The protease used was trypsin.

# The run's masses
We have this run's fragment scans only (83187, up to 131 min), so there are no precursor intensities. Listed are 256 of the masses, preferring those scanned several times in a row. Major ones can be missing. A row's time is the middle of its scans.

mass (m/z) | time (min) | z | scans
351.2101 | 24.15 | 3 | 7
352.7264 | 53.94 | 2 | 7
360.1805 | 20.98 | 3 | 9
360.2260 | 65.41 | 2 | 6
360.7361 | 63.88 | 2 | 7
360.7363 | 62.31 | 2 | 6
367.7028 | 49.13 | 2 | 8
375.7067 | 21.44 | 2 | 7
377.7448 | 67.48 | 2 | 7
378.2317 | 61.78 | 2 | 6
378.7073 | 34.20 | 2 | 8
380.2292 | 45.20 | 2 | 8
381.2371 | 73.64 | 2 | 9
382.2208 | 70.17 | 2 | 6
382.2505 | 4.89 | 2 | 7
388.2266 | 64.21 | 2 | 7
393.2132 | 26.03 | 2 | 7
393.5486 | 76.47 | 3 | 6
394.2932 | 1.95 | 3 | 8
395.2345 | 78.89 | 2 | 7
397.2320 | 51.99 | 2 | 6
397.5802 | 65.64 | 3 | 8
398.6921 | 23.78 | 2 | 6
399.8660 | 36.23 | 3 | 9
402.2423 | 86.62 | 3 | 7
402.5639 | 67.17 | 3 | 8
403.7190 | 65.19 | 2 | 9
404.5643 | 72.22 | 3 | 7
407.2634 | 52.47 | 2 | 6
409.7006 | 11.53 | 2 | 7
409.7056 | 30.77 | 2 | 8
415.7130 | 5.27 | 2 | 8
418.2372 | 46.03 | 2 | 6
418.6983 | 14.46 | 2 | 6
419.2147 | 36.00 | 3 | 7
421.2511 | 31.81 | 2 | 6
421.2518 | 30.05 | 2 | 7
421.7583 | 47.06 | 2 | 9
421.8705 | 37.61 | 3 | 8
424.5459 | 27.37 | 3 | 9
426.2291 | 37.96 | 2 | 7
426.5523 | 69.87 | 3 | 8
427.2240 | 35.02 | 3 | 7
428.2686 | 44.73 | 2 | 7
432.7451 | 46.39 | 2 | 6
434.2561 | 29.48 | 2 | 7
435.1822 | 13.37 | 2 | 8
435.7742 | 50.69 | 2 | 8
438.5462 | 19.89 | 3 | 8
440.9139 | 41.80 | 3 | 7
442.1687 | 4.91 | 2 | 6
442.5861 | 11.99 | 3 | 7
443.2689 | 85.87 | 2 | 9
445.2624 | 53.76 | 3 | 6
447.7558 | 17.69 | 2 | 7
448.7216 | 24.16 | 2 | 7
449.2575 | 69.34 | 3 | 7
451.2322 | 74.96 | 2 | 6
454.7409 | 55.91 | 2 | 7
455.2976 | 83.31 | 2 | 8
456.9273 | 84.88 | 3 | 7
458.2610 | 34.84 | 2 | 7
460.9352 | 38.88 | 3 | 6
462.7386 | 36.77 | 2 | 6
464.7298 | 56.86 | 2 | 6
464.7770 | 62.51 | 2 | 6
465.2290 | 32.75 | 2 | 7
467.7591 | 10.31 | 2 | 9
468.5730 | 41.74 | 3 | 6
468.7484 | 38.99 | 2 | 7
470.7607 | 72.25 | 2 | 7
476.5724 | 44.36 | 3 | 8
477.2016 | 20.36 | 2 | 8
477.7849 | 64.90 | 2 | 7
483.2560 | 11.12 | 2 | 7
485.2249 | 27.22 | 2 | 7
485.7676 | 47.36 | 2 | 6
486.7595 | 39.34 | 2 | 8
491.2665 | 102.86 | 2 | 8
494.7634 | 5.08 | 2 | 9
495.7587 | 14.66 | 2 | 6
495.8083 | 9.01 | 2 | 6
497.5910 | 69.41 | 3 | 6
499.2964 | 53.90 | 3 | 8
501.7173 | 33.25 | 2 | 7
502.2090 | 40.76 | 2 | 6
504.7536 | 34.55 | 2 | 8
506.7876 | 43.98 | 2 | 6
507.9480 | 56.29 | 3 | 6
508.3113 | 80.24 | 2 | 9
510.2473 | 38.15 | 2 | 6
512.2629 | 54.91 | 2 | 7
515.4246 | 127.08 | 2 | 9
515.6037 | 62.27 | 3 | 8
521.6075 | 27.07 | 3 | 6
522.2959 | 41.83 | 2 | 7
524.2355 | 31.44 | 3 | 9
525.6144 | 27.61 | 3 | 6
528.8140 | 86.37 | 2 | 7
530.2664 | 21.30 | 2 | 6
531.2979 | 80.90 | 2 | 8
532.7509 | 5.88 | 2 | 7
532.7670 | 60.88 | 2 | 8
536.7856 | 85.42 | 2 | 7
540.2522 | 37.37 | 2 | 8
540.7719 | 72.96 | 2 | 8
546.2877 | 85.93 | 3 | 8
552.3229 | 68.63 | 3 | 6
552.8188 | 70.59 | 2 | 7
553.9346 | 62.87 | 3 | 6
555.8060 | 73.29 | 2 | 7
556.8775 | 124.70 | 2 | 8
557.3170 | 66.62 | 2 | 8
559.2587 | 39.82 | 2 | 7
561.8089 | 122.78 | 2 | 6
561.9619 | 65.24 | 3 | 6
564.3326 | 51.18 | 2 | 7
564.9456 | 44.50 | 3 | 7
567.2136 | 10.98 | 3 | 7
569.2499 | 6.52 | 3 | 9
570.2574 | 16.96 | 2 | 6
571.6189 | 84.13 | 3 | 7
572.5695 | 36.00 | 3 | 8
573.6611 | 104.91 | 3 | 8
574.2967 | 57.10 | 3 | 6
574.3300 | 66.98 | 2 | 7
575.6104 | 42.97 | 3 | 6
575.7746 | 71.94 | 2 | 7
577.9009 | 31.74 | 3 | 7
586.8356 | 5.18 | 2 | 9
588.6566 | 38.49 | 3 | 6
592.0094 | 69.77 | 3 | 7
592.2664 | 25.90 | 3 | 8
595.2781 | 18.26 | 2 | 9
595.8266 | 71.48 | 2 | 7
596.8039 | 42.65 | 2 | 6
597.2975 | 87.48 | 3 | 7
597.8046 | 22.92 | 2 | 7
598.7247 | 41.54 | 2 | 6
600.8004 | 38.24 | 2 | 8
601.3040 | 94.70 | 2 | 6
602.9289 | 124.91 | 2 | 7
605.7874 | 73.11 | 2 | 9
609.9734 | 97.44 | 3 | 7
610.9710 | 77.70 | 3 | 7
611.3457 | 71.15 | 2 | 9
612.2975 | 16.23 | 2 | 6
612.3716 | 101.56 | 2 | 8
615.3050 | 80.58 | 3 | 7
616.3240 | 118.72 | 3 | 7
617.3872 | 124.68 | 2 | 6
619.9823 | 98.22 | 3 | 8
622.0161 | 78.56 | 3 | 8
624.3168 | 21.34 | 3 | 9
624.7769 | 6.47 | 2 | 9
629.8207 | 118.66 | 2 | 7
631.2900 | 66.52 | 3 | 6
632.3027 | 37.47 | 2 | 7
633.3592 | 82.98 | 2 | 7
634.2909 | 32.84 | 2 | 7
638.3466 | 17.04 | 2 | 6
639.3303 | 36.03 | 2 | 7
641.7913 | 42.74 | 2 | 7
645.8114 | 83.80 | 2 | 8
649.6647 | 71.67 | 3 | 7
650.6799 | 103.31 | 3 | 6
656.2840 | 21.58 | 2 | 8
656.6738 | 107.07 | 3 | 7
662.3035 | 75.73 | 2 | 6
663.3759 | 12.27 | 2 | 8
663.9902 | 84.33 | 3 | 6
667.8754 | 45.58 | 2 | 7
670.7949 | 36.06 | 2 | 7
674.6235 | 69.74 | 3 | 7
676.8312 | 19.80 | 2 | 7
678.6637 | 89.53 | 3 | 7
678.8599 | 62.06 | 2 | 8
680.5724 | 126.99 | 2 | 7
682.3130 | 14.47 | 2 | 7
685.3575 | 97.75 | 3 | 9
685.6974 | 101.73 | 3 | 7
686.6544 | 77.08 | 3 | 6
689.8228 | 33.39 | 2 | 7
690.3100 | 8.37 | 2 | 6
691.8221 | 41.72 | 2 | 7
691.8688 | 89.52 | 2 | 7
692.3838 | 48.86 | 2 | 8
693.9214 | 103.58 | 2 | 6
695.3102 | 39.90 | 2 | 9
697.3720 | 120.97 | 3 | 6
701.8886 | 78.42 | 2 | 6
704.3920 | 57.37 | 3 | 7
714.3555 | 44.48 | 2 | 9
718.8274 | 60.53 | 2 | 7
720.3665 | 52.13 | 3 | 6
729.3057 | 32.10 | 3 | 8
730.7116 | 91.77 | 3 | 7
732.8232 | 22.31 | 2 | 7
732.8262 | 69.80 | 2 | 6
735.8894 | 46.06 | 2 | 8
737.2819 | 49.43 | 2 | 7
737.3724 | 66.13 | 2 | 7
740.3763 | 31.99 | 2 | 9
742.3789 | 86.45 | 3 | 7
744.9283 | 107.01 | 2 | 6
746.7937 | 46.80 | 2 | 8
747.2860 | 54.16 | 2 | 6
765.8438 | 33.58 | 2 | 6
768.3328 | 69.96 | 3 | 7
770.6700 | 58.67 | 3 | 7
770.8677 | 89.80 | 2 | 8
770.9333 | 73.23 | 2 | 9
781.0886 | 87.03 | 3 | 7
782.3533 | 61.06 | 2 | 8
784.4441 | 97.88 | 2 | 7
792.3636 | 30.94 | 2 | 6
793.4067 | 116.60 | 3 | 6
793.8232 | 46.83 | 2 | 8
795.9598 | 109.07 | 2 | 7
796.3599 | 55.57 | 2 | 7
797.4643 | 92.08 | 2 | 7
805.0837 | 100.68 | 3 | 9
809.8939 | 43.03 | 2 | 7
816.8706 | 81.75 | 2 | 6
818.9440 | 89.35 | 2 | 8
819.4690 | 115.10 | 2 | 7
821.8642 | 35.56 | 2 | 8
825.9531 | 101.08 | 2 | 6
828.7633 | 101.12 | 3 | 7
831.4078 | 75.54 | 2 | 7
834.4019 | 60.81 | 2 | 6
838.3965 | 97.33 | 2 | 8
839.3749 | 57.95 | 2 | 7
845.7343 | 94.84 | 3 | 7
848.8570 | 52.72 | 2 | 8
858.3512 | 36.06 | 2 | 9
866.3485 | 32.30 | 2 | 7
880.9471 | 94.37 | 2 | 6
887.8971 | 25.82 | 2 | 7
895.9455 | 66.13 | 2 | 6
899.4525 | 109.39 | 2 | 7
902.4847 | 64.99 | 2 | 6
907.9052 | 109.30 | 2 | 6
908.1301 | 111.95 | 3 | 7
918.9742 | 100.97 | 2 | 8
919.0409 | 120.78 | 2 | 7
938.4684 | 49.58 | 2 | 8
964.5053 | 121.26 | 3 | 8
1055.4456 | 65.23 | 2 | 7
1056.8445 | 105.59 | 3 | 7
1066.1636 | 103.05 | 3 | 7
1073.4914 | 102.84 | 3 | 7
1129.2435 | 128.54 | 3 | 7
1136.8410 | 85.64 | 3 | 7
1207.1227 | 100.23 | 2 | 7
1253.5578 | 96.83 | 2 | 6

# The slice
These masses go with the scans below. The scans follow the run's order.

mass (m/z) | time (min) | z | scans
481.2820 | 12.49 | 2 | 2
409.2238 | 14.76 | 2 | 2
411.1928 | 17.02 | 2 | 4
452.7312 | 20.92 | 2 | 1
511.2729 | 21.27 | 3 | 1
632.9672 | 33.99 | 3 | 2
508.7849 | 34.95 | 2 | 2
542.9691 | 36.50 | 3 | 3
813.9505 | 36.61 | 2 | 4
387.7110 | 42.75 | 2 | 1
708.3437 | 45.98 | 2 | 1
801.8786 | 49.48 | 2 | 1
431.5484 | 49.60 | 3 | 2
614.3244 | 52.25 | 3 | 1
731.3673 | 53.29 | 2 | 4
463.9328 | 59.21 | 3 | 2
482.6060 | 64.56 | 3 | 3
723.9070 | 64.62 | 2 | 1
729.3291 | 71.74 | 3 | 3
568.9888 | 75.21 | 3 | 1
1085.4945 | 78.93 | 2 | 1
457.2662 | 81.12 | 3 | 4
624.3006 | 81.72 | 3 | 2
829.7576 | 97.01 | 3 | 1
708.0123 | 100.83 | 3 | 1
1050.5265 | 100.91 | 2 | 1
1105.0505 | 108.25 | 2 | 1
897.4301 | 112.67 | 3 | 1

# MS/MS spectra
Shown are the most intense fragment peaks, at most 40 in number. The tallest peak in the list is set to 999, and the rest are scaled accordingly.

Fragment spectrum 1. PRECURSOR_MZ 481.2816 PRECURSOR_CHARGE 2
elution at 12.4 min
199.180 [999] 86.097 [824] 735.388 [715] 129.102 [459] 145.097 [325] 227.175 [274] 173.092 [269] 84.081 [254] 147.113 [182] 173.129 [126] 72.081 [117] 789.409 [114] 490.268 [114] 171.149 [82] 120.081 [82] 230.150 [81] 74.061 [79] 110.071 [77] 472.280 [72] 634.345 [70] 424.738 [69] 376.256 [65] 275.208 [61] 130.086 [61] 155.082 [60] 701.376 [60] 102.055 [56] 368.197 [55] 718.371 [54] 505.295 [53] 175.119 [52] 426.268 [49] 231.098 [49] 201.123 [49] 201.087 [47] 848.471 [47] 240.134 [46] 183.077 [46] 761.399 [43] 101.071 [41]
Plausible peptides:
#1 LLTEETKK (confident)
Assignments: y1 = 147.113, y2 = 275.208, y3 = 376.256, y4 = 505.295, y5 = 634.345, y6 = 735.388, y6^2 = 368.197, y7 = 848.471, y7^2 = 424.738, b2 = 227.175, y1-H2O = 129.102, y1-NH3 = 130.086, a2 = 199.180, prec-H2O^2 = 472.280, TK internal = 230.150, TE internal = 231.098, imm T = 74.061, imm K-NH3 = 84.081, imm L/I = 86.097, imm E = 102.055

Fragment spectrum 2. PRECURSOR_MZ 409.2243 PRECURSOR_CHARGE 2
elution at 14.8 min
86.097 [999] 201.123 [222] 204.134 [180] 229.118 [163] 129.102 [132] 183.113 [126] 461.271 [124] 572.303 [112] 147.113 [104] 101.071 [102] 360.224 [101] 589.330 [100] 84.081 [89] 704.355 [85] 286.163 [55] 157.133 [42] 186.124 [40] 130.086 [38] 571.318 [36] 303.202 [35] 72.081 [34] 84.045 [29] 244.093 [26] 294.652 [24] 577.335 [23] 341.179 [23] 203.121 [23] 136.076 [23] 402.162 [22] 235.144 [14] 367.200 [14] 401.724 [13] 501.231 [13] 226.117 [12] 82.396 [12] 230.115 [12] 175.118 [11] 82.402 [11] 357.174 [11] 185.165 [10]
Plausible peptides:
#1 LDQTGVGK (confident)
Assignments: y1 = 147.113, y2 = 204.134, y3 = 303.202, y4 = 360.224, y5 = 461.271, y6 = 589.330, y7 = 704.355, b2 = 229.118, b3 = 357.174, y1-H2O = 129.102, y1-NH3 = 130.086, y2-H2O = 186.124, y6-H2O = 571.318, y6-NH3 = 572.303, y6-H2O^2 = 286.163, a2 = 201.123, QT internal = 230.115, DQ internal = 244.093, DQTG internal = 402.162, imm V = 72.081, imm Q-NH3 = 84.045, imm K-NH3 = 84.081, imm L/I = 86.097, imm Q = 101.071

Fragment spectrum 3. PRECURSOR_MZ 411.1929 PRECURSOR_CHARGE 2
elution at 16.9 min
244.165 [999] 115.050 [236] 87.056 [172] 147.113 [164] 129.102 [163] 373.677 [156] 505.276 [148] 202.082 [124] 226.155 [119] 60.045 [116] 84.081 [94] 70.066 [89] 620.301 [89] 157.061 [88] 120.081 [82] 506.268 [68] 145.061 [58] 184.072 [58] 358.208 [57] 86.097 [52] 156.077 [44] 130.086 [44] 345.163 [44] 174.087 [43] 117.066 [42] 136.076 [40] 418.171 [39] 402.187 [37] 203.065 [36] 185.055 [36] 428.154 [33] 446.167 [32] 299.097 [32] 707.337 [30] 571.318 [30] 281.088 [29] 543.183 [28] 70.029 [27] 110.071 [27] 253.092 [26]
Plausible peptides:
#1 GGSDFNPK (fairly confident)
Assignments: y1 = 147.113, y2 = 244.165, y3 = 358.208, y4 = 505.276, y5 = 620.301, y6 = 707.337, b2 = 115.050, b3 = 202.082, y1-H2O = 129.102, y1-NH3 = 130.086, y2-H2O = 226.155, y6-H2O^2 = 345.163, y7-H2O^2 = 373.677, b3-H2O = 184.072, b4-H2O = 299.097, b5-H2O = 446.167, a2 = 87.056, a3 = 174.087, prec-H2O^2 = 402.187, GS-CO internal = 117.066, GS internal = 145.061, SD-H2O internal = 185.055, SD internal = 203.065, imm S = 60.045, imm P = 70.066, imm K-NH3 = 84.081, imm F = 120.081

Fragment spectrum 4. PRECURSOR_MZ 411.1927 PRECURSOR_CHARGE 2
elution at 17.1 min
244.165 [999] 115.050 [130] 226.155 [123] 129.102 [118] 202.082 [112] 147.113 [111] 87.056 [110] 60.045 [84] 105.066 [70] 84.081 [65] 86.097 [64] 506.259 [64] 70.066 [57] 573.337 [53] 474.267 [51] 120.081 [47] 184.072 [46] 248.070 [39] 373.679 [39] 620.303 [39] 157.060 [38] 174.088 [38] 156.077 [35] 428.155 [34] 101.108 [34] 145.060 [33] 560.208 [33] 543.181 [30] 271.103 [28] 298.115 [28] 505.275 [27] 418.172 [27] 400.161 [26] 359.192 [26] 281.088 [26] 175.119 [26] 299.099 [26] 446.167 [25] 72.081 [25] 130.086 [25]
Plausible peptides:
#1 GGSNFDPK (fairly confident)
Assignments: y1 = 147.113, y2 = 244.165, y3 = 359.192, y4 = 506.259, y5 = 620.303, b2 = 115.050, b3 = 202.082, y1-H2O = 129.102, y1-NH3 = 130.086, y2-H2O = 226.155, y7-H2O^2 = 373.679, b3-H2O = 184.072, b4-H2O = 298.115, b4-NH3 = 299.099, b5-NH3 = 446.167, b6-H2O = 560.208, a2 = 87.056, a3 = 174.088, GS internal = 145.060, imm S = 60.045, imm P = 70.066, imm K-NH3 = 84.081, imm K = 101.108, imm F = 120.081

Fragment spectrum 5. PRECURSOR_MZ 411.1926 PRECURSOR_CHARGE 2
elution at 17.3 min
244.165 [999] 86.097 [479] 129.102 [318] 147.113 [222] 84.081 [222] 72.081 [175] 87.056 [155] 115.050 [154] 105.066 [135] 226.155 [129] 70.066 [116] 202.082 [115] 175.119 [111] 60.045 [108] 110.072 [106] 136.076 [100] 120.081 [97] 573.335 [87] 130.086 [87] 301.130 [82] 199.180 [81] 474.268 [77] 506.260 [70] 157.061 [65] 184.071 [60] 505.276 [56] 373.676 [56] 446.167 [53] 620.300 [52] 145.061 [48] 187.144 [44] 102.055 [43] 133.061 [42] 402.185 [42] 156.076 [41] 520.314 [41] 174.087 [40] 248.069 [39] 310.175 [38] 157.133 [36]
The same precursor as scan 4 and at about the same time. Recurring here: scan 4's b2, b3, y1, y2, y4 and y5.
Plausible peptides:
#1 GGSNFDPK (tentative)
#2 GGSDFNPK (doubtful)
Different peptides fit this precursor.
Assignments (first sequence): y1 = 147.113, y2 = 244.165, y4 = 506.260, y5 = 620.300, b2 = 115.050, b3 = 202.082, y1-H2O = 129.102, y1-NH3 = 130.086, y2-H2O = 226.155, y7-H2O^2 = 373.676, b3-H2O = 184.071, b5-NH3 = 446.167, a2 = 87.056, a3 = 174.087, prec-H2O^2 = 402.185, GS internal = 145.061, imm S = 60.045, imm P = 70.066, imm K-NH3 = 84.081, imm F = 120.081

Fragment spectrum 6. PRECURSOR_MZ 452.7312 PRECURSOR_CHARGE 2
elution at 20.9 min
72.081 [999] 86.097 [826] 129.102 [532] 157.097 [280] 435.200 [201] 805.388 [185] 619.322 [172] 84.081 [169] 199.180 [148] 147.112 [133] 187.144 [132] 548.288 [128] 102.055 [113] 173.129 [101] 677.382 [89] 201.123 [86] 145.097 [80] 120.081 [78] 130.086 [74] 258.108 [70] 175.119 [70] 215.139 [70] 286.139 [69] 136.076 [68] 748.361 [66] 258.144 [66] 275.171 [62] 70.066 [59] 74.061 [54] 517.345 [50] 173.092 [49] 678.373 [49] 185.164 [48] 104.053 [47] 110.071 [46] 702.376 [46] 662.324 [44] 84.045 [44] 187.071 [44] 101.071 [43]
Plausible peptides:
#1 VGEALC(cam)QK (confident)
Assignments: y1 = 147.112, y2 = 275.171, y3 = 435.200, y4 = 548.288, y5 = 619.322, y6 = 748.361, y7 = 805.388, b2 = 157.097, b3 = 286.139, y1-NH3 = 130.086, a2 = 129.102, a3 = 258.144, GE internal = 187.071, GEA internal = 258.108, imm V = 72.081, imm E-H2O = 84.045, imm K-NH3 = 84.081, imm L/I = 86.097, imm Q = 101.071, imm E = 102.055

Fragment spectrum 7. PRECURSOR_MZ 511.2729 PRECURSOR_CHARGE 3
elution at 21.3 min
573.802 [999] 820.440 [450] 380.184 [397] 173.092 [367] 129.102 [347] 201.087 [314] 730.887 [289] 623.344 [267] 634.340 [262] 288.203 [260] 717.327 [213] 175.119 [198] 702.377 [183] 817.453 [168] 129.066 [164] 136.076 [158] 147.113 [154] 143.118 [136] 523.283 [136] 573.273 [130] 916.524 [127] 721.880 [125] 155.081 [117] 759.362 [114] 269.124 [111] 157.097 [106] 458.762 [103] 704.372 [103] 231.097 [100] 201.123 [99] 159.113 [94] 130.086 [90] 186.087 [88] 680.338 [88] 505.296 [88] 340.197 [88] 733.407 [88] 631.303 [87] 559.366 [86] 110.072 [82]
Plausible peptides:
#1 AGGTVTEVEEAGKKR (confident)
Assignments: y1 = 175.119, y5 = 559.366, y7 = 817.453, y8 = 916.524, y8^2 = 458.762, y9^2 = 523.283, y10^2 = 573.802, y11^2 = 623.344, y13^2 = 702.377, y14^2 = 730.887, b2 = 129.066, b3 = 186.087, y14-H2O^2 = 721.880, b4-H2O = 269.124, EA-CO internal = 173.092, EA internal = 201.087, TV internal = 201.123, TE internal = 231.097

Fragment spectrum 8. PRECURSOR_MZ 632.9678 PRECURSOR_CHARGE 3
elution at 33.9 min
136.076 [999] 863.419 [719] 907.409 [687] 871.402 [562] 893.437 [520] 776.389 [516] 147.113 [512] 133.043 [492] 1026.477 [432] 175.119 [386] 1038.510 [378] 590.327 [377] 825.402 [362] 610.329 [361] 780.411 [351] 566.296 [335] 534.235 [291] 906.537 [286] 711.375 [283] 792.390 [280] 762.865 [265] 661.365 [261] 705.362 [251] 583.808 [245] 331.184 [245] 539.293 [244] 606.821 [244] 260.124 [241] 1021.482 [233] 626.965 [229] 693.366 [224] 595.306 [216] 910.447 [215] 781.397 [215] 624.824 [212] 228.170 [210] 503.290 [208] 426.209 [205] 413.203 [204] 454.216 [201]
Plausible peptides:
#1 RPGDIATC(cam)YSDASKAER (confident)
Assignments: y1 = 175.119, y4 = 503.290, y5 = 590.327, y6 = 661.365, y6^2 = 331.184, y7 = 776.389, y8 = 863.419, y9 = 1026.477, b4 = 426.209, b5 = 539.293, b6 = 610.329, b7 = 711.375, b8 = 871.402, b7-H2O = 693.366, prec-H2O^3 = 626.965, imm C(cam) = 133.043, imm Y = 136.076

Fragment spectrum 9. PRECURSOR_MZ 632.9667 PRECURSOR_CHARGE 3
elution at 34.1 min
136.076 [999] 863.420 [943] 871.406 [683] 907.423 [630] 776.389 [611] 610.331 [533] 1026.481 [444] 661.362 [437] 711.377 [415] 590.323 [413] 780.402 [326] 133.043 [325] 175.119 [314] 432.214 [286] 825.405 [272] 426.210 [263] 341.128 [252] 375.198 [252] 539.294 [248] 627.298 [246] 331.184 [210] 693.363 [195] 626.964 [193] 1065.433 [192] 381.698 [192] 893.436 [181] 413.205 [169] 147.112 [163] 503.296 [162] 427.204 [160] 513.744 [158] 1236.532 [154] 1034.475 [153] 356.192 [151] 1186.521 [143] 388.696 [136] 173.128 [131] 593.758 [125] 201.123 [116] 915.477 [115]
The same precursor as scan 8 and at about the same time. The peaks in common include that scan's y1, y4, y5, y6, y6^2, y7, y8 and y9.
Plausible peptides:
#1 RPGDIATC(cam)YSDASKAER (confident)
Assignments: y1 = 175.119, y3 = 375.198, y4 = 503.296, y5 = 590.323, y6 = 661.362, y6^2 = 331.184, y7 = 776.389, y7^2 = 388.696, y8 = 863.420, y8^2 = 432.214, y9 = 1026.481, y9^2 = 513.744, y10 = 1186.521, y10^2 = 593.758, b4 = 426.210, b5 = 539.294, b6 = 610.331, b7 = 711.377, b7^2 = 356.192, b8 = 871.406, b9 = 1034.475, b11 = 1236.532, b7-H2O = 693.363, b8-H2O^2 = 427.204, prec-H2O^3 = 626.964, prec-NH3^3 = 627.298, imm C(cam) = 133.043, imm Y = 136.076

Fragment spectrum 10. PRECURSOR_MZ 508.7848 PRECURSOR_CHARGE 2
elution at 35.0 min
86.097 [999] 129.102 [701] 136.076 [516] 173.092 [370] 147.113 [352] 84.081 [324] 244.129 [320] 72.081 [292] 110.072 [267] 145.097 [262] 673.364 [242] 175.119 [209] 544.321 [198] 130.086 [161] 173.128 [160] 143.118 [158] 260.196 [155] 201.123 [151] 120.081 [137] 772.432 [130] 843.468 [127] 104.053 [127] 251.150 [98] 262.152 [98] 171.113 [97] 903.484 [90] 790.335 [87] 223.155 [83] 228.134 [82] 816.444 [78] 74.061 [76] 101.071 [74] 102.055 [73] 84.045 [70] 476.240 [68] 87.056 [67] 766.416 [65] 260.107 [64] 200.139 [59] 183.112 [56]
Plausible peptides:
#1 LSNEEVVVK (fairly confident)
Assignments: y1 = 147.113, y7 = 816.444, y8 = 903.484, b2 = 201.123, y1-H2O = 129.102, y1-NH3 = 130.086, b2-H2O = 183.112, a2 = 173.128, imm V = 72.081, imm E-H2O = 84.045, imm K-NH3 = 84.081, imm L/I = 86.097, imm N = 87.056, imm E = 102.055

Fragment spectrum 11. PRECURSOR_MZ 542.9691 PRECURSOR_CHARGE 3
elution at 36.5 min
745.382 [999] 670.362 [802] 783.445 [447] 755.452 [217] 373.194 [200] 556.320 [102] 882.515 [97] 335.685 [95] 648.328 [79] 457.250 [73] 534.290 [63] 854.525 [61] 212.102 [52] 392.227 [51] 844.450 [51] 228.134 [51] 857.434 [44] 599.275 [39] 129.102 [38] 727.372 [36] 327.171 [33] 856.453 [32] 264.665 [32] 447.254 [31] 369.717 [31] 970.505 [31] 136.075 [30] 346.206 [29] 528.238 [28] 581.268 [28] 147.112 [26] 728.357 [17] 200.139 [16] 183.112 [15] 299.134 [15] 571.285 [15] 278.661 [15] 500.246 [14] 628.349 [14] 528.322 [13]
Plausible peptides:
#1 SRAAAVNIVPNSTGAAK (confident)
Assignments: y1 = 147.112, y4 = 346.206, y5 = 447.254, y6 = 534.290, y7 = 648.328, y8 = 745.382, y8^2 = 373.194, y9 = 844.450, b5 = 457.250, b6 = 556.320, b6^2 = 278.661, b7 = 670.362, b7^2 = 335.685, b8 = 783.445, b8^2 = 392.227, b9 = 882.515, y1-H2O = 129.102, y2-H2O = 200.139, y8-H2O = 727.372, y8-NH3 = 728.357, b7-NH3^2 = 327.171, a6 = 528.322, a8 = 755.452, a9 = 854.525, PN internal = 212.102, NI internal = 228.134, PNS internal = 299.134, PNSTGA internal = 528.238

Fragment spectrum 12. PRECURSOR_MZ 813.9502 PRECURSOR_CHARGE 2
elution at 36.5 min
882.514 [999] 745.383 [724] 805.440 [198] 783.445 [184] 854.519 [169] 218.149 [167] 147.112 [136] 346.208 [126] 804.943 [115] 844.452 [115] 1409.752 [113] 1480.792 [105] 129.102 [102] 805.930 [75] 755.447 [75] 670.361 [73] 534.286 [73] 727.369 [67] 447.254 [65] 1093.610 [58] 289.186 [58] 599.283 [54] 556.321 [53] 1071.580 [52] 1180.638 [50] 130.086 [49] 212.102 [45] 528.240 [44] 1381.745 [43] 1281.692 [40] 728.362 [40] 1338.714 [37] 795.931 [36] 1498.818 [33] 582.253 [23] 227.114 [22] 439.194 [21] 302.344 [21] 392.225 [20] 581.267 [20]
The same neutral mass as scan 11, in a different charge state and at about the same time. Shared peaks include that scan's b8^2, b9, y1, y4, y5, y6, y8 and y9.
Plausible peptides:
#1 SRAAAVNIVPNSTGAAK (confident)
Assignments: y1 = 147.112, y2 = 218.149, y3 = 289.186, y4 = 346.208, y5 = 447.254, y6 = 534.286, y8 = 745.383, y9 = 844.452, y11 = 1071.580, b6 = 556.321, b7 = 670.361, b8 = 783.445, b8^2 = 392.225, b9 = 882.514, b11 = 1093.610, b12 = 1180.638, b13 = 1281.692, b14 = 1338.714, b15 = 1409.752, b16 = 1480.792, y1-H2O = 129.102, y1-NH3 = 130.086, y8-H2O = 727.369, y8-NH3 = 728.362, b2-NH3 = 227.114, a8 = 755.447, a9 = 854.519, a15 = 1381.745, prec-H2O^2 = 804.943, prec-NH3^2 = 805.440, PN internal = 212.102, PNSTGA internal = 528.240

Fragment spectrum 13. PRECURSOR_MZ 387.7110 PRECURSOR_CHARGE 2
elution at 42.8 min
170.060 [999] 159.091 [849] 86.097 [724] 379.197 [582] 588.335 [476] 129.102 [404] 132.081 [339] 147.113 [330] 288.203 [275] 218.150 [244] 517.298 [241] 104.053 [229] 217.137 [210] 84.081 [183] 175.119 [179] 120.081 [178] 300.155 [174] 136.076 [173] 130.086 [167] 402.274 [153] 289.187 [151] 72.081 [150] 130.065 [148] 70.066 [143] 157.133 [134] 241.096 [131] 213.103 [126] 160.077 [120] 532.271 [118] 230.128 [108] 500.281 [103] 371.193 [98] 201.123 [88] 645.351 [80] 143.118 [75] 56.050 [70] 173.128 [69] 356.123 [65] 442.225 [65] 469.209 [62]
Plausible peptides:
#1 WADLAAK (confident)
Assignments: y1 = 147.113, y2 = 218.150, y3 = 289.187, y4 = 402.274, y5 = 517.298, y6 = 588.335, y1-H2O = 129.102, y1-NH3 = 130.086, y2-NH3 = 201.123, a2 = 230.128, prec-NH3^2 = 379.197, ADL internal = 300.155, ADLA internal = 371.193, imm K-NH3 = 84.081, imm L/I = 86.097, imm W = 159.091

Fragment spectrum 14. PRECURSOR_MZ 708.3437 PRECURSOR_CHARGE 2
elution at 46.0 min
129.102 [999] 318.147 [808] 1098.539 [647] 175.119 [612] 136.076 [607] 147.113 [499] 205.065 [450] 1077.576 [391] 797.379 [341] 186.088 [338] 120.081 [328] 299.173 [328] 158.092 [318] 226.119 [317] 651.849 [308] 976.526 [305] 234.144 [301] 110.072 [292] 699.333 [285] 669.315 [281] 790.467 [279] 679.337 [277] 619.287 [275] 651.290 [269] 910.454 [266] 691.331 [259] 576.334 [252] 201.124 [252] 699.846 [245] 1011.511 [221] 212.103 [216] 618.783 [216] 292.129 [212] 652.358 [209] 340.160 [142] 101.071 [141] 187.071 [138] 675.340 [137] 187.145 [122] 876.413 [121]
Plausible peptides:
#1 M(ox)GISTIQSYQGSK (confident)
Assignments: y1 = 147.113, y2 = 234.144, y6 = 669.315, y7 = 797.379, y8 = 910.454, y9 = 1011.511, y10 = 1098.539, b2 = 205.065, b3 = 318.147, y1-H2O = 129.102, prec-H2O^2 = 699.333, imm Q = 101.071, imm Y = 136.076
Further peaks fit a co-eluting peptide: NPQTGETISIAASK/2 at m/z 708.87, with b2 = 212.103, b3 = 340.160, y6 = 576.334, y8 = 790.467, y10 = 976.526, y11 = 1077.576

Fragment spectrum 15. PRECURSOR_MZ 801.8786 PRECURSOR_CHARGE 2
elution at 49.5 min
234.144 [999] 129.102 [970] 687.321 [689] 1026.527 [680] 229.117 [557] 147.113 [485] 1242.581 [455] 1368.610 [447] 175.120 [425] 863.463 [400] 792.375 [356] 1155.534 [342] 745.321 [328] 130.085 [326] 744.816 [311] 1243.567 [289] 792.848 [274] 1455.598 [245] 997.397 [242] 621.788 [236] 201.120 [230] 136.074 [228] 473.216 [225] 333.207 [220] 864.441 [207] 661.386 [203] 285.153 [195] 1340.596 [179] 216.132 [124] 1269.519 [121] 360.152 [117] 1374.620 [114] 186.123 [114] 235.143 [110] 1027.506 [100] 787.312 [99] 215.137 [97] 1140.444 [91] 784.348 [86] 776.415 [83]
Plausible peptides:
#1 LDMSEYSDRTAVSK isolated at M+1 (confident)
Assignments: y1 = 147.113, y2 = 234.144, y3 = 333.207, y7 = 776.415, y8 = 863.463, y9 = 1026.527, y11 = 1242.581, y12^2 = 687.321, b2 = 229.117, b3 = 360.152, b11 = 1269.519, b12 = 1368.610, y1-H2O = 129.102, y1-NH3 = 130.085, y2-H2O = 216.132, a2 = 201.120, prec-H2O^2 = 792.375, imm Y = 136.074

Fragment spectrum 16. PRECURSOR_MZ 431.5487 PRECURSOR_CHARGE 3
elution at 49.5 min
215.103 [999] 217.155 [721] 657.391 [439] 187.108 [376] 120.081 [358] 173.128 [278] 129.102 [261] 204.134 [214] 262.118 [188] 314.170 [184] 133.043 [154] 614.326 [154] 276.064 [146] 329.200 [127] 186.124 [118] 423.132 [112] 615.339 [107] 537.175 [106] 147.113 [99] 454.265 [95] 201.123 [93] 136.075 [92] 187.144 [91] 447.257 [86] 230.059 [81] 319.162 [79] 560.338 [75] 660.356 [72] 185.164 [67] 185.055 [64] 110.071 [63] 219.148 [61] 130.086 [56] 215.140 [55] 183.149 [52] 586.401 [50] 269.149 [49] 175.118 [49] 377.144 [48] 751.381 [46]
Plausible peptides:
#1 C(cam)DFNVPLKDGK (confident)
Assignments: y1 = 147.113, y2 = 204.134, y3 = 319.162, y4 = 447.257, y5 = 560.338, y6 = 657.391, y6^2 = 329.200, b2 = 276.064, b3 = 423.132, b4 = 537.175, y1-H2O = 129.102, y1-NH3 = 130.086, y2-H2O = 186.124, y2-NH3 = 187.108, a1 = 133.043, DFN internal = 377.144, PLKD internal = 454.265, imm F = 120.081

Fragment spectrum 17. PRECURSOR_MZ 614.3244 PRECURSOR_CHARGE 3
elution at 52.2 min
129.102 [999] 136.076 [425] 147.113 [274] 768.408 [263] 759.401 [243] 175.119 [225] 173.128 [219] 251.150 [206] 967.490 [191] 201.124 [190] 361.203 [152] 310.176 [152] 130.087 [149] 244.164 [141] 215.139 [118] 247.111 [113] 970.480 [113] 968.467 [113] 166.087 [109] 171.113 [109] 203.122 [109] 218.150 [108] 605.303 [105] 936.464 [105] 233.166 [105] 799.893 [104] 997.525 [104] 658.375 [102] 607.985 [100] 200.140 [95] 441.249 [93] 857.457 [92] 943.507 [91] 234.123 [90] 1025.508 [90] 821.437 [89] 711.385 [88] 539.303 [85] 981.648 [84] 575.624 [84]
Plausible peptides:
#1 LHTNVHSIDYPTLEAK isolated at M+3 (fairly confident)
Assignments: y1 = 147.113, y2 = 218.150, y6 = 658.375, y7 = 821.437, y8 = 936.464, y15^3 = 575.624, b2 = 251.150, y1-H2O = 129.102, y1-NH3 = 130.087, y2-H2O = 200.140, y2-NH3 = 201.124, imm Y = 136.076

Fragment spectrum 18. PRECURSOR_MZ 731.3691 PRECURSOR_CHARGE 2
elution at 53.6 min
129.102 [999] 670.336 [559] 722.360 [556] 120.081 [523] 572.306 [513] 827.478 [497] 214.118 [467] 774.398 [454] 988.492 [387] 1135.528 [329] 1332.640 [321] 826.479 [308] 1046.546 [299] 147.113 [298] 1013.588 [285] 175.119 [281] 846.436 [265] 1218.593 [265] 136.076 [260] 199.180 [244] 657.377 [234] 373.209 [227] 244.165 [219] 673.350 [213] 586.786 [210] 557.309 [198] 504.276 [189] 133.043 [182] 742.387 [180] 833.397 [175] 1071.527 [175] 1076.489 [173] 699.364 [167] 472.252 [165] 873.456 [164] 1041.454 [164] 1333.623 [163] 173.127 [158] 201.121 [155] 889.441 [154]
Plausible peptides:
#1 GGVIM(ox)DVTTPEQAK (confident)
Assignments: y1 = 147.113, y5 = 572.306, y6 = 673.350, y7 = 774.398, y9 = 988.492, y10 = 1135.528, b3 = 214.118, y1-H2O = 129.102, y2-NH3 = 201.121, y10-CH4SO = 1071.527, prec-CH4SO^2 = 699.364, prec-H2O^2 = 722.360

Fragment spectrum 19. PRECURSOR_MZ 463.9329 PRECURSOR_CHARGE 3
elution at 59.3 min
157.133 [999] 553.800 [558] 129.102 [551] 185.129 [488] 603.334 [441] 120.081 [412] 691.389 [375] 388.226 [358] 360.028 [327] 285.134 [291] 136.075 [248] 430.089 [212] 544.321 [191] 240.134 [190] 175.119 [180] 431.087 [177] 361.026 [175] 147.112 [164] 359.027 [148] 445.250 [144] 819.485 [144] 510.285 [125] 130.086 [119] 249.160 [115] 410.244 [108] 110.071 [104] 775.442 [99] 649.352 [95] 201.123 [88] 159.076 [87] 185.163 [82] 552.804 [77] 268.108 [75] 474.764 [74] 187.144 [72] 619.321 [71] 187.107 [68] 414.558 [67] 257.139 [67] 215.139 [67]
Plausible peptides:
#1 AIVSAEKFVQAAR (confident)
Assignments: y1 = 175.119, y4 = 445.250, y5 = 544.321, y6 = 691.389, y7 = 819.485, y7^2 = 410.244, y8^2 = 474.764, y9^2 = 510.285, y10^2 = 553.800, y11^2 = 603.334, b2 = 185.129, a2 = 157.133, SA internal = 159.076, VS internal = 187.107, imm F = 120.081

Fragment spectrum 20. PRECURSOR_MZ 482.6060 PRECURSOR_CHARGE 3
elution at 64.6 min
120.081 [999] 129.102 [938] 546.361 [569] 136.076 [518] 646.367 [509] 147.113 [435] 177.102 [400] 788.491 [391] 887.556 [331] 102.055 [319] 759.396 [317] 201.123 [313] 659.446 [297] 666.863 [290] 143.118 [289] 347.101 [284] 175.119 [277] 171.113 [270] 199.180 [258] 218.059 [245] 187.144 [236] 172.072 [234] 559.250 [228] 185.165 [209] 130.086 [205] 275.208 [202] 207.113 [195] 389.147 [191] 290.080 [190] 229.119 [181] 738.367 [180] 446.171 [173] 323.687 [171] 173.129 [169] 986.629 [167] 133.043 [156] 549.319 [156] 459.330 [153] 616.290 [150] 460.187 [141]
Plausible peptides:
#1 LGC(cam)EVVEISALKK (confident)
Assignments: y1 = 147.113, y2 = 275.208, y4 = 459.330, y5 = 546.361, y6 = 659.446, y7 = 788.491, y8 = 887.556, y9 = 986.629, y12^2 = 666.863, b2 = 171.113, b4 = 460.187, b5 = 559.250, y1-H2O = 129.102, y1-NH3 = 130.086, a2 = 143.118, GC(cam)E internal = 347.101, C(cam)EV internal = 389.147, GC(cam)EV internal = 446.171, imm E = 102.055, imm C(cam) = 133.043

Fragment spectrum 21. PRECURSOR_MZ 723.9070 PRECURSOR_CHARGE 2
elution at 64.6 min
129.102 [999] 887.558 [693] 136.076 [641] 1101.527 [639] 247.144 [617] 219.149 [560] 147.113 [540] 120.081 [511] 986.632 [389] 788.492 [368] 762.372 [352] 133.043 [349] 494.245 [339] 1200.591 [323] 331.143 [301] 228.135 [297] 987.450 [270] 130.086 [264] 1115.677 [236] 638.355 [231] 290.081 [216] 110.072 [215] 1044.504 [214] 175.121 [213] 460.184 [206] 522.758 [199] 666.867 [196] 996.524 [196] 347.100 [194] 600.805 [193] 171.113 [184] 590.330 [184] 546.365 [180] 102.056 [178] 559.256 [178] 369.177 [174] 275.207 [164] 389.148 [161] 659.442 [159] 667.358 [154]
Plausible peptides:
#1 LGC(cam)EVVEISALKK isolated at M+1 (confident)
Assignments: y1 = 147.113, y2 = 275.207, y5 = 546.365, y6 = 659.442, y7 = 788.492, y8 = 887.558, y9 = 986.632, y10 = 1115.677, y11^2 = 638.355, y12^2 = 666.867, b2 = 171.113, b3 = 331.143, b4 = 460.184, b5 = 559.256, y1-H2O = 129.102, y1-NH3 = 130.086, GC(cam)E internal = 347.100, C(cam)EV internal = 389.148, imm E = 102.056, imm C(cam) = 133.043

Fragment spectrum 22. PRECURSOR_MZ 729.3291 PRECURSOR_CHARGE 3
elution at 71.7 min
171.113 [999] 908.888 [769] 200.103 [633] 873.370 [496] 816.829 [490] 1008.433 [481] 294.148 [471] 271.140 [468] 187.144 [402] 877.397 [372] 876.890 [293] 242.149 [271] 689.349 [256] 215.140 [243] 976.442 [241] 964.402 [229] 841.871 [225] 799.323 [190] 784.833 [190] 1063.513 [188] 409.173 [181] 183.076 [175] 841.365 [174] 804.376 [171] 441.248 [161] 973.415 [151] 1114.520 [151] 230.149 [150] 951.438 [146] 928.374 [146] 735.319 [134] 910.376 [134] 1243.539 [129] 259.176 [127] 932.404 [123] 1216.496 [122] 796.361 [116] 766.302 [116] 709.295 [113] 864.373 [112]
Plausible peptides:
#1 AVAQAITDEAC(cam)KEAGFDDM(ox)K (confident)
Assignments: y2 = 294.148, y3 = 409.173, y7 = 799.323, y8 = 928.374, y10 = 1216.496, y13^2 = 766.302, y14^2 = 816.829, y15^2 = 873.370, y16^2 = 908.888, y18^2 = 1008.433, b2 = 171.113, b3 = 242.149, b5 = 441.248, y2-CH4SO = 230.149, y14-CH4SO^2 = 784.833, y15-H2O^2 = 864.373, y16-CH4SO^2 = 876.890, y17-NH3^2 = 964.402, y18-CH4SO^2 = 976.442, IT-CO internal = 187.144, AQ internal = 200.103, IT internal = 215.140, AQA internal = 271.140, y16-CH4SO^2 M+1 = 877.397

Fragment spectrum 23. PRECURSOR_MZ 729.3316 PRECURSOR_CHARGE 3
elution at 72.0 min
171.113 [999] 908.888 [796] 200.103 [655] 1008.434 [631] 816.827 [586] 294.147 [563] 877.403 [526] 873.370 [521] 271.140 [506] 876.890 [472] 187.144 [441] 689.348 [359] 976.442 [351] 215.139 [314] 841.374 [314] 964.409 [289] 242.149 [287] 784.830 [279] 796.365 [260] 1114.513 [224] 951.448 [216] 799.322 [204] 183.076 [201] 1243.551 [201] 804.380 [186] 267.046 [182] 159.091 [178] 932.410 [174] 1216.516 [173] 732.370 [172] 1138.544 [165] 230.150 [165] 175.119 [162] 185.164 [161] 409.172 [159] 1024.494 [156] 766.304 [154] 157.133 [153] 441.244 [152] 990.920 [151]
The same precursor as scan 22 and at about the same time. The peaks in common include scan 22's y2, y3, y7, y13^2, y14^2, y15^2, y16^2 and y18^2.
Plausible peptides:
#1 AVAQAITDEAC(cam)KEAGFDDM(ox)K (confident)
Assignments: y2 = 294.147, y3 = 409.172, y7 = 799.322, y13^2 = 766.304, y14^2 = 816.827, y15^2 = 873.370, y16^2 = 908.888, y18^2 = 1008.434, b2 = 171.113, b3 = 242.149, b5 = 441.244, y2-CH4SO = 230.150, y14-CH4SO^2 = 784.830, y15-CH4SO^2 = 841.374, y16-CH4SO^2 = 876.890, y17-NH3^2 = 964.409, y18-CH4SO^2 = 976.442, IT-CO internal = 187.144, AQ internal = 200.103, IT internal = 215.139, AQA internal = 271.140

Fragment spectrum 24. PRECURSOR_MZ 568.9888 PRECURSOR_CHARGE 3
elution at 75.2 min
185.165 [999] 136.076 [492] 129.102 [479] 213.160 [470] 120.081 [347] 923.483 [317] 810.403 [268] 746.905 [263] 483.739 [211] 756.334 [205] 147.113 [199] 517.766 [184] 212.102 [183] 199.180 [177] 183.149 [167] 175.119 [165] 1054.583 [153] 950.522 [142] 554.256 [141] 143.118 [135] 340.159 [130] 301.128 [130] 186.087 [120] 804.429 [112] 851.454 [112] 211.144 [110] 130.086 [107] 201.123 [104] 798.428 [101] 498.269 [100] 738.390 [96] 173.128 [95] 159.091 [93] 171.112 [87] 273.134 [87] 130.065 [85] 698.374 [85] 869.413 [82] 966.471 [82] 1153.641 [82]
Plausible peptides:
#1 VIPNQVDVSTYLTKK (fairly confident)
Assignments: y1 = 147.113, y9 = 1054.583, y10 = 1153.641, y12^2 = 698.374, y13^2 = 746.905, y13^3 = 498.269, b2 = 213.160, y1-H2O = 129.102, y1-NH3 = 130.086, y13-NH3^2 = 738.390, a2 = 185.165, PNQ internal = 340.159, PNQVD internal = 554.256, imm Y = 136.076

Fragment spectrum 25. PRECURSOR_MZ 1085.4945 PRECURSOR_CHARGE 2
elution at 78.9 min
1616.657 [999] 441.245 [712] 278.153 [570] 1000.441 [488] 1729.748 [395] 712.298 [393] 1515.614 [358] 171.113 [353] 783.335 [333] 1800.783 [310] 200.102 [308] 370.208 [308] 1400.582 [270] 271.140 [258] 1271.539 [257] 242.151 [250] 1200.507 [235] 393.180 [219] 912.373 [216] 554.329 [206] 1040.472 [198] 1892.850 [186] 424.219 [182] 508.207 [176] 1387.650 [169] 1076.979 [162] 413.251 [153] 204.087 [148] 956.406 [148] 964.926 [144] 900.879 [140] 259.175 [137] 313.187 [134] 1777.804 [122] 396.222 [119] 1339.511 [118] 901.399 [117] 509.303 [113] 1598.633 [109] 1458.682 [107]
Relative to scan 22, the neutral mass is about 15.99 Da lighter. The peaks in common include scan 22's b2, b3 and b5. Shifted by that mass: scan 22's y2 to 278.153, y3 to 393.180, y7 to 783.335, y8 to 912.373, y10 to 1200.507.
Plausible peptides:
#1 AVAQAITDEAC(cam)KEAGFDDMK (confident)
Assignments: y2 = 278.153, y3 = 393.180, y4 = 508.207, y6 = 712.298, y7 = 783.335, y8 = 912.373, y9 = 1040.472, y10 = 1200.507, y11 = 1271.539, y12 = 1400.582, y13 = 1515.614, y14 = 1616.657, y15 = 1729.748, y16 = 1800.783, y17^2 = 964.926, y18^2 = 1000.441, b2 = 171.113, b3 = 242.151, b4 = 370.208, b5 = 441.245, b6 = 554.329, b13 = 1387.650, b14 = 1458.682, b17 = 1777.804, b18 = 1892.850, y14-H2O = 1598.633, y17-NH3^2 = 956.406, b5-NH3 = 424.219, a5 = 413.251, prec-NH3^2 = 1076.979, AQ internal = 200.102, AQA internal = 271.140, QAI internal = 313.187

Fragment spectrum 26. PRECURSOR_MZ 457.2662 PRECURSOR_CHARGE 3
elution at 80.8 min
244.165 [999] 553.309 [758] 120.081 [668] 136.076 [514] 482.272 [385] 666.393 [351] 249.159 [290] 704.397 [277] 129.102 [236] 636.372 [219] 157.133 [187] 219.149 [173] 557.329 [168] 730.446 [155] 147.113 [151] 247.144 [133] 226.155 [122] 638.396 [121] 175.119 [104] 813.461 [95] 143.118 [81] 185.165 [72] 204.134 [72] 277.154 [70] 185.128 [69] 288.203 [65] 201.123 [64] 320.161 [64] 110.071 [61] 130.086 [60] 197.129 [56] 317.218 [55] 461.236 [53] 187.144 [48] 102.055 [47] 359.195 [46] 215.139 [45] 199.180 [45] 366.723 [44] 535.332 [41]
Plausible peptides:
#1 RIPDAIFVVDPK (confident)
Assignments: y1 = 147.113, y2 = 244.165, y3 = 359.195, y5 = 557.329, y6 = 704.397, b4 = 482.272, b5 = 553.309, b6 = 666.393, b7 = 813.461, y1-H2O = 129.102, y1-NH3 = 130.086, y2-H2O = 226.155, b3-H2O^2 = 175.119, a6 = 638.396, AI-CO internal = 157.133, AI internal = 185.128, FV-CO internal = 219.149, FV internal = 247.144, FVVD internal = 461.236, imm F = 120.081

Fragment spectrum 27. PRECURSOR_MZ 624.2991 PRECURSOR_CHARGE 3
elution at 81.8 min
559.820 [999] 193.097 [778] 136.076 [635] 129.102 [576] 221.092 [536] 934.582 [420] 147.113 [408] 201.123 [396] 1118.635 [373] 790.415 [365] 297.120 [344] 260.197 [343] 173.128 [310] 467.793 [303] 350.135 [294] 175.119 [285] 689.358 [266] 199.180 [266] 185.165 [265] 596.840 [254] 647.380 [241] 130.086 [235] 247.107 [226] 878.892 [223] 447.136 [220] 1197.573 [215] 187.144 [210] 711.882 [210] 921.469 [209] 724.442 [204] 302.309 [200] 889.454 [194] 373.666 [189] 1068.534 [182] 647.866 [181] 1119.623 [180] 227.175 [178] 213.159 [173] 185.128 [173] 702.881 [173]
Plausible peptides:
#1 ISDDEIEFMTGEKDIK isolated at M+1 (confident)
Assignments: y1 = 147.113, y2 = 260.197, y7 = 790.415, y8 = 921.469, y9 = 1068.534, y10 = 1197.573, y15^2 = 878.892, b2 = 201.123, y1-H2O = 129.102, y1-NH3 = 130.086, a2 = 173.128, SDDE internal = 447.136

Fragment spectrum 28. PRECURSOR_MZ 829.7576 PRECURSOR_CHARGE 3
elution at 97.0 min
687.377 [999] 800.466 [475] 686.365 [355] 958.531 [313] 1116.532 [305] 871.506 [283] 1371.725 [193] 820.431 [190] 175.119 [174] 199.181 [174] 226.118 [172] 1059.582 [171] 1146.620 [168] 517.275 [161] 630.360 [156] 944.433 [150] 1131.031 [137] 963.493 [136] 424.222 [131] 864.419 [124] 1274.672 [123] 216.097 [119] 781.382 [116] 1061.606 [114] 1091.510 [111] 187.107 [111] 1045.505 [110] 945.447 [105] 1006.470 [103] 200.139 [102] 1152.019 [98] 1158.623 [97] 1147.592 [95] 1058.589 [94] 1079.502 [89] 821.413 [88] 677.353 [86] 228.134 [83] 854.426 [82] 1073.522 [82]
Plausible peptides:
#1 YKDNIFYTAPGASTSAIGINIDR (confident)
Assignments: y1 = 175.119, y4 = 517.275, y5 = 630.360, y6 = 687.377, y7 = 800.466, y8 = 871.506, y9 = 958.531, y10 = 1059.582, y11 = 1146.620, y13 = 1274.672, y14 = 1371.725, y14^2 = 686.365, b6 = 781.382, b8 = 1045.505, b9 = 1116.532, y14-H2O^2 = 677.353, NI-CO internal = 200.139, GAS internal = 216.097, APG internal = 226.118, NI internal = 228.134, IFY internal = 424.222

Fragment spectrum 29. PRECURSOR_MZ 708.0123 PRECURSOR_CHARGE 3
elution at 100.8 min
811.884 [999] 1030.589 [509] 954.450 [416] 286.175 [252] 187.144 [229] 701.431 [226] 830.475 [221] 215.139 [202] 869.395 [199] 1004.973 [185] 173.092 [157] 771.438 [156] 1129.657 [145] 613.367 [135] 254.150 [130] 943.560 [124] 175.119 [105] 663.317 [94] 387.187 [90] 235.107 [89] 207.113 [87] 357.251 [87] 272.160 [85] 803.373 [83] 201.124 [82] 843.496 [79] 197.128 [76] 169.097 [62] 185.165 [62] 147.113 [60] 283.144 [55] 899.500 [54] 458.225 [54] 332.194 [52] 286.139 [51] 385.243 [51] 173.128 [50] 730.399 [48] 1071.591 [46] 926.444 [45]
Plausible peptides:
#1 ITGLDPAEPC(cam)FQGTPELVR and a sodium ion in place of a proton (+21.982 Da), position not fixed by the fragments (fairly confident)
Assignments: y1 = 175.119, y5 = 613.367, y7 = 771.438, y8 = 899.500, y14^2 = 811.884, y15^2 = 869.395, y17^2 = 954.450, y18^2 = 1004.973, b2 = 215.139, b3 = 272.160, b4 = 385.243, y14-NH3^2 = 803.373, b2-H2O = 197.128, b3-H2O = 254.150, a2 = 187.144, a4 = 357.251, PA internal = 169.097, GLD internal = 286.139, TGLD internal = 387.187

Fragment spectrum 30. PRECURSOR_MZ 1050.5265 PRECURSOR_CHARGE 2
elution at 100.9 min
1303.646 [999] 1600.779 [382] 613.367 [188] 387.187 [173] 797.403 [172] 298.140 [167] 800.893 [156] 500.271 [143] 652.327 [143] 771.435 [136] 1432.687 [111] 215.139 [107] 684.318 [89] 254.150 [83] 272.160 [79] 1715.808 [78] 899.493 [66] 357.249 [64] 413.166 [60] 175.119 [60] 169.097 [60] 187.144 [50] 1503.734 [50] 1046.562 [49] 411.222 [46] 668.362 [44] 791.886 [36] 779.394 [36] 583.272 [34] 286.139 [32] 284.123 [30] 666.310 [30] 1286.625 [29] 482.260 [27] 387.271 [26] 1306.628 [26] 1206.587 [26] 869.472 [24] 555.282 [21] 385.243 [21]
Relative to scan 29, the neutral mass is about 21.98 Da lighter. The peaks in common include scan 29's b2, b3, b4, y1, y5, y7 and y8. Moved by the same mass, divided by the ion's charge: scan 29's y14^2 to 800.893.
Plausible peptides:
#1 ITGLDPAEPC(cam)FQGTPELVR (confident)
Assignments: y1 = 175.119, y3 = 387.271, y5 = 613.367, y7 = 771.435, y8 = 899.493, y9 = 1046.562, y10 = 1206.587, y11 = 1303.646, y11^2 = 652.327, y12 = 1432.687, y13 = 1503.734, y14 = 1600.779, y14^2 = 800.893, y15 = 1715.808, b2 = 215.139, b3 = 272.160, b4 = 385.243, b5 = 500.271, b7 = 668.362, b8 = 797.403, y11-NH3 = 1286.625, y14-H2O^2 = 791.886, b3-H2O = 254.150, b5-H2O = 482.260, b8-H2O = 779.394, a2 = 187.144, a4 = 357.249, PA internal = 169.097, DPA internal = 284.123, GLD internal = 286.139, PAE internal = 298.140, TGLD internal = 387.187, DPAE internal = 413.166

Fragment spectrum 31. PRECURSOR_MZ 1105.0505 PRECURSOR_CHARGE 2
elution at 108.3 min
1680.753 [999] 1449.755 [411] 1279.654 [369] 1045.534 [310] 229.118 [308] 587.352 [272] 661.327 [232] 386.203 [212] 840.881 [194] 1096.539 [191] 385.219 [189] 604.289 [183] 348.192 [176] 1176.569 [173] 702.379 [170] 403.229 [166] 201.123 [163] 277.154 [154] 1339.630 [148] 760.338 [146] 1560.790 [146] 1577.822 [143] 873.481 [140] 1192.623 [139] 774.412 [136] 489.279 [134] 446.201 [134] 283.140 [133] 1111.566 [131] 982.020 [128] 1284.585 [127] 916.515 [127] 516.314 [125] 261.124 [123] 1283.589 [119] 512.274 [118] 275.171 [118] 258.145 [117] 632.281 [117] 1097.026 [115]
Plausible peptides:
#1 YPANWQGLSFETLDAIQQK (confident)
Assignments: y2 = 275.171, y3 = 403.229, y4 = 516.314, y5 = 587.352, y6 = 702.379, y8 = 916.515, y10 = 1192.623, y11 = 1279.654, y13 = 1449.755, y14 = 1577.822, b2 = 261.124, b4 = 446.201, b5 = 632.281, b6 = 760.338, y2-NH3 = 258.145, y3-H2O = 385.219, y3-NH3 = 386.203, y14-NH3 = 1560.790, a5 = 604.289, prec-NH3^2 = 1096.539, LS internal = 201.123, LD internal = 229.118, PAN internal = 283.140, LSF internal = 348.192

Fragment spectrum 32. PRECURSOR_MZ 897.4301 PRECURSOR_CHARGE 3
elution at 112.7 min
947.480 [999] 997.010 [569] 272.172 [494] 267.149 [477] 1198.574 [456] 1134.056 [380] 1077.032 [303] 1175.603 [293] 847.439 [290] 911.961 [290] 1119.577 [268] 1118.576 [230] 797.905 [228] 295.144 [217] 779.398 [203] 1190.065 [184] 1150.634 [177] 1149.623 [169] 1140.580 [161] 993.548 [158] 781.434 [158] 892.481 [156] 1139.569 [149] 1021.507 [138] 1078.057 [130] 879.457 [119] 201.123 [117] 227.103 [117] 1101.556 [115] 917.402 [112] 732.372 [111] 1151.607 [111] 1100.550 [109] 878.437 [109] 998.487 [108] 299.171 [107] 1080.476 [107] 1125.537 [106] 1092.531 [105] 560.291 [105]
Plausible peptides:
#1 FFENC(cam)VAEVMNLAGDYSELAVRR (fairly confident)
Assignments: y8 = 993.548, y14^2 = 797.905, y15^2 = 847.439, y16^2 = 911.961, y17^2 = 947.480, y18^2 = 997.010, y19^2 = 1077.032, y20^2 = 1134.056, y21^2 = 1198.574, b2 = 295.144, y20-NH3^2 = 1125.537, y21-NH3^2 = 1190.065, a2 = 267.149, NLA internal = 299.171

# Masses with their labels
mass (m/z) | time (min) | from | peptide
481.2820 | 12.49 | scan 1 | LLTEETKK
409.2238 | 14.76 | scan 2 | LDQTGVGK
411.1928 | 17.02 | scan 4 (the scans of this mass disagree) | GGSNFDPK
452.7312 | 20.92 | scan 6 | VGEALC(cam)QK
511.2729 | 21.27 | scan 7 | AGGTVTEVEEAGKKR
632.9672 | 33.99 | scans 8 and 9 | RPGDIATC(cam)YSDASKAER
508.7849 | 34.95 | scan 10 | LSNEEVVVK
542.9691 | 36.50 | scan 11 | SRAAAVNIVPNSTGAAK
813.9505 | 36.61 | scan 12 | SRAAAVNIVPNSTGAAK
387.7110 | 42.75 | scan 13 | WADLAAK
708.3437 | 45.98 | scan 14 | M(ox)GISTIQSYQGSK
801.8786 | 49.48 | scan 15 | LDMSEYSDRTAVSK isolated at M+1
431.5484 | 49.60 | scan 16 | C(cam)DFNVPLKDGK
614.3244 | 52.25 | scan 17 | LHTNVHSIDYPTLEAK isolated at M+3
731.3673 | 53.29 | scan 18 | GGVIM(ox)DVTTPEQAK
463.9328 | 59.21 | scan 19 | AIVSAEKFVQAAR
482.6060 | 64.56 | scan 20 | LGC(cam)EVVEISALKK
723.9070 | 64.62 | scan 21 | LGC(cam)EVVEISALKK isolated at M+1
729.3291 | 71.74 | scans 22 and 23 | AVAQAITDEAC(cam)KEAGFDDM(ox)K
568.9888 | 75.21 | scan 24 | VIPNQVDVSTYLTKK
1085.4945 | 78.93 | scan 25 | AVAQAITDEAC(cam)KEAGFDDMK
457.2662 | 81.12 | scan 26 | RIPDAIFVVDPK
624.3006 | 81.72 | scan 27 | ISDDEIEFMTGEKDIK isolated at M+1
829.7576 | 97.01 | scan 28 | YKDNIFYTAPGASTSAIGINIDR
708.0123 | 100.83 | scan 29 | ITGLDPAEPC(cam)FQGTPELVR, carrying a sodium ion in place of a proton (+21.982 Da) at an undetermined site
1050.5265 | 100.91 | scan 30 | ITGLDPAEPC(cam)FQGTPELVR
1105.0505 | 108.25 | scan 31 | YPANWQGLSFETLDAIQQK
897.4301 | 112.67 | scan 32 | FFENC(cam)VAEVMNLAGDYSELAVRR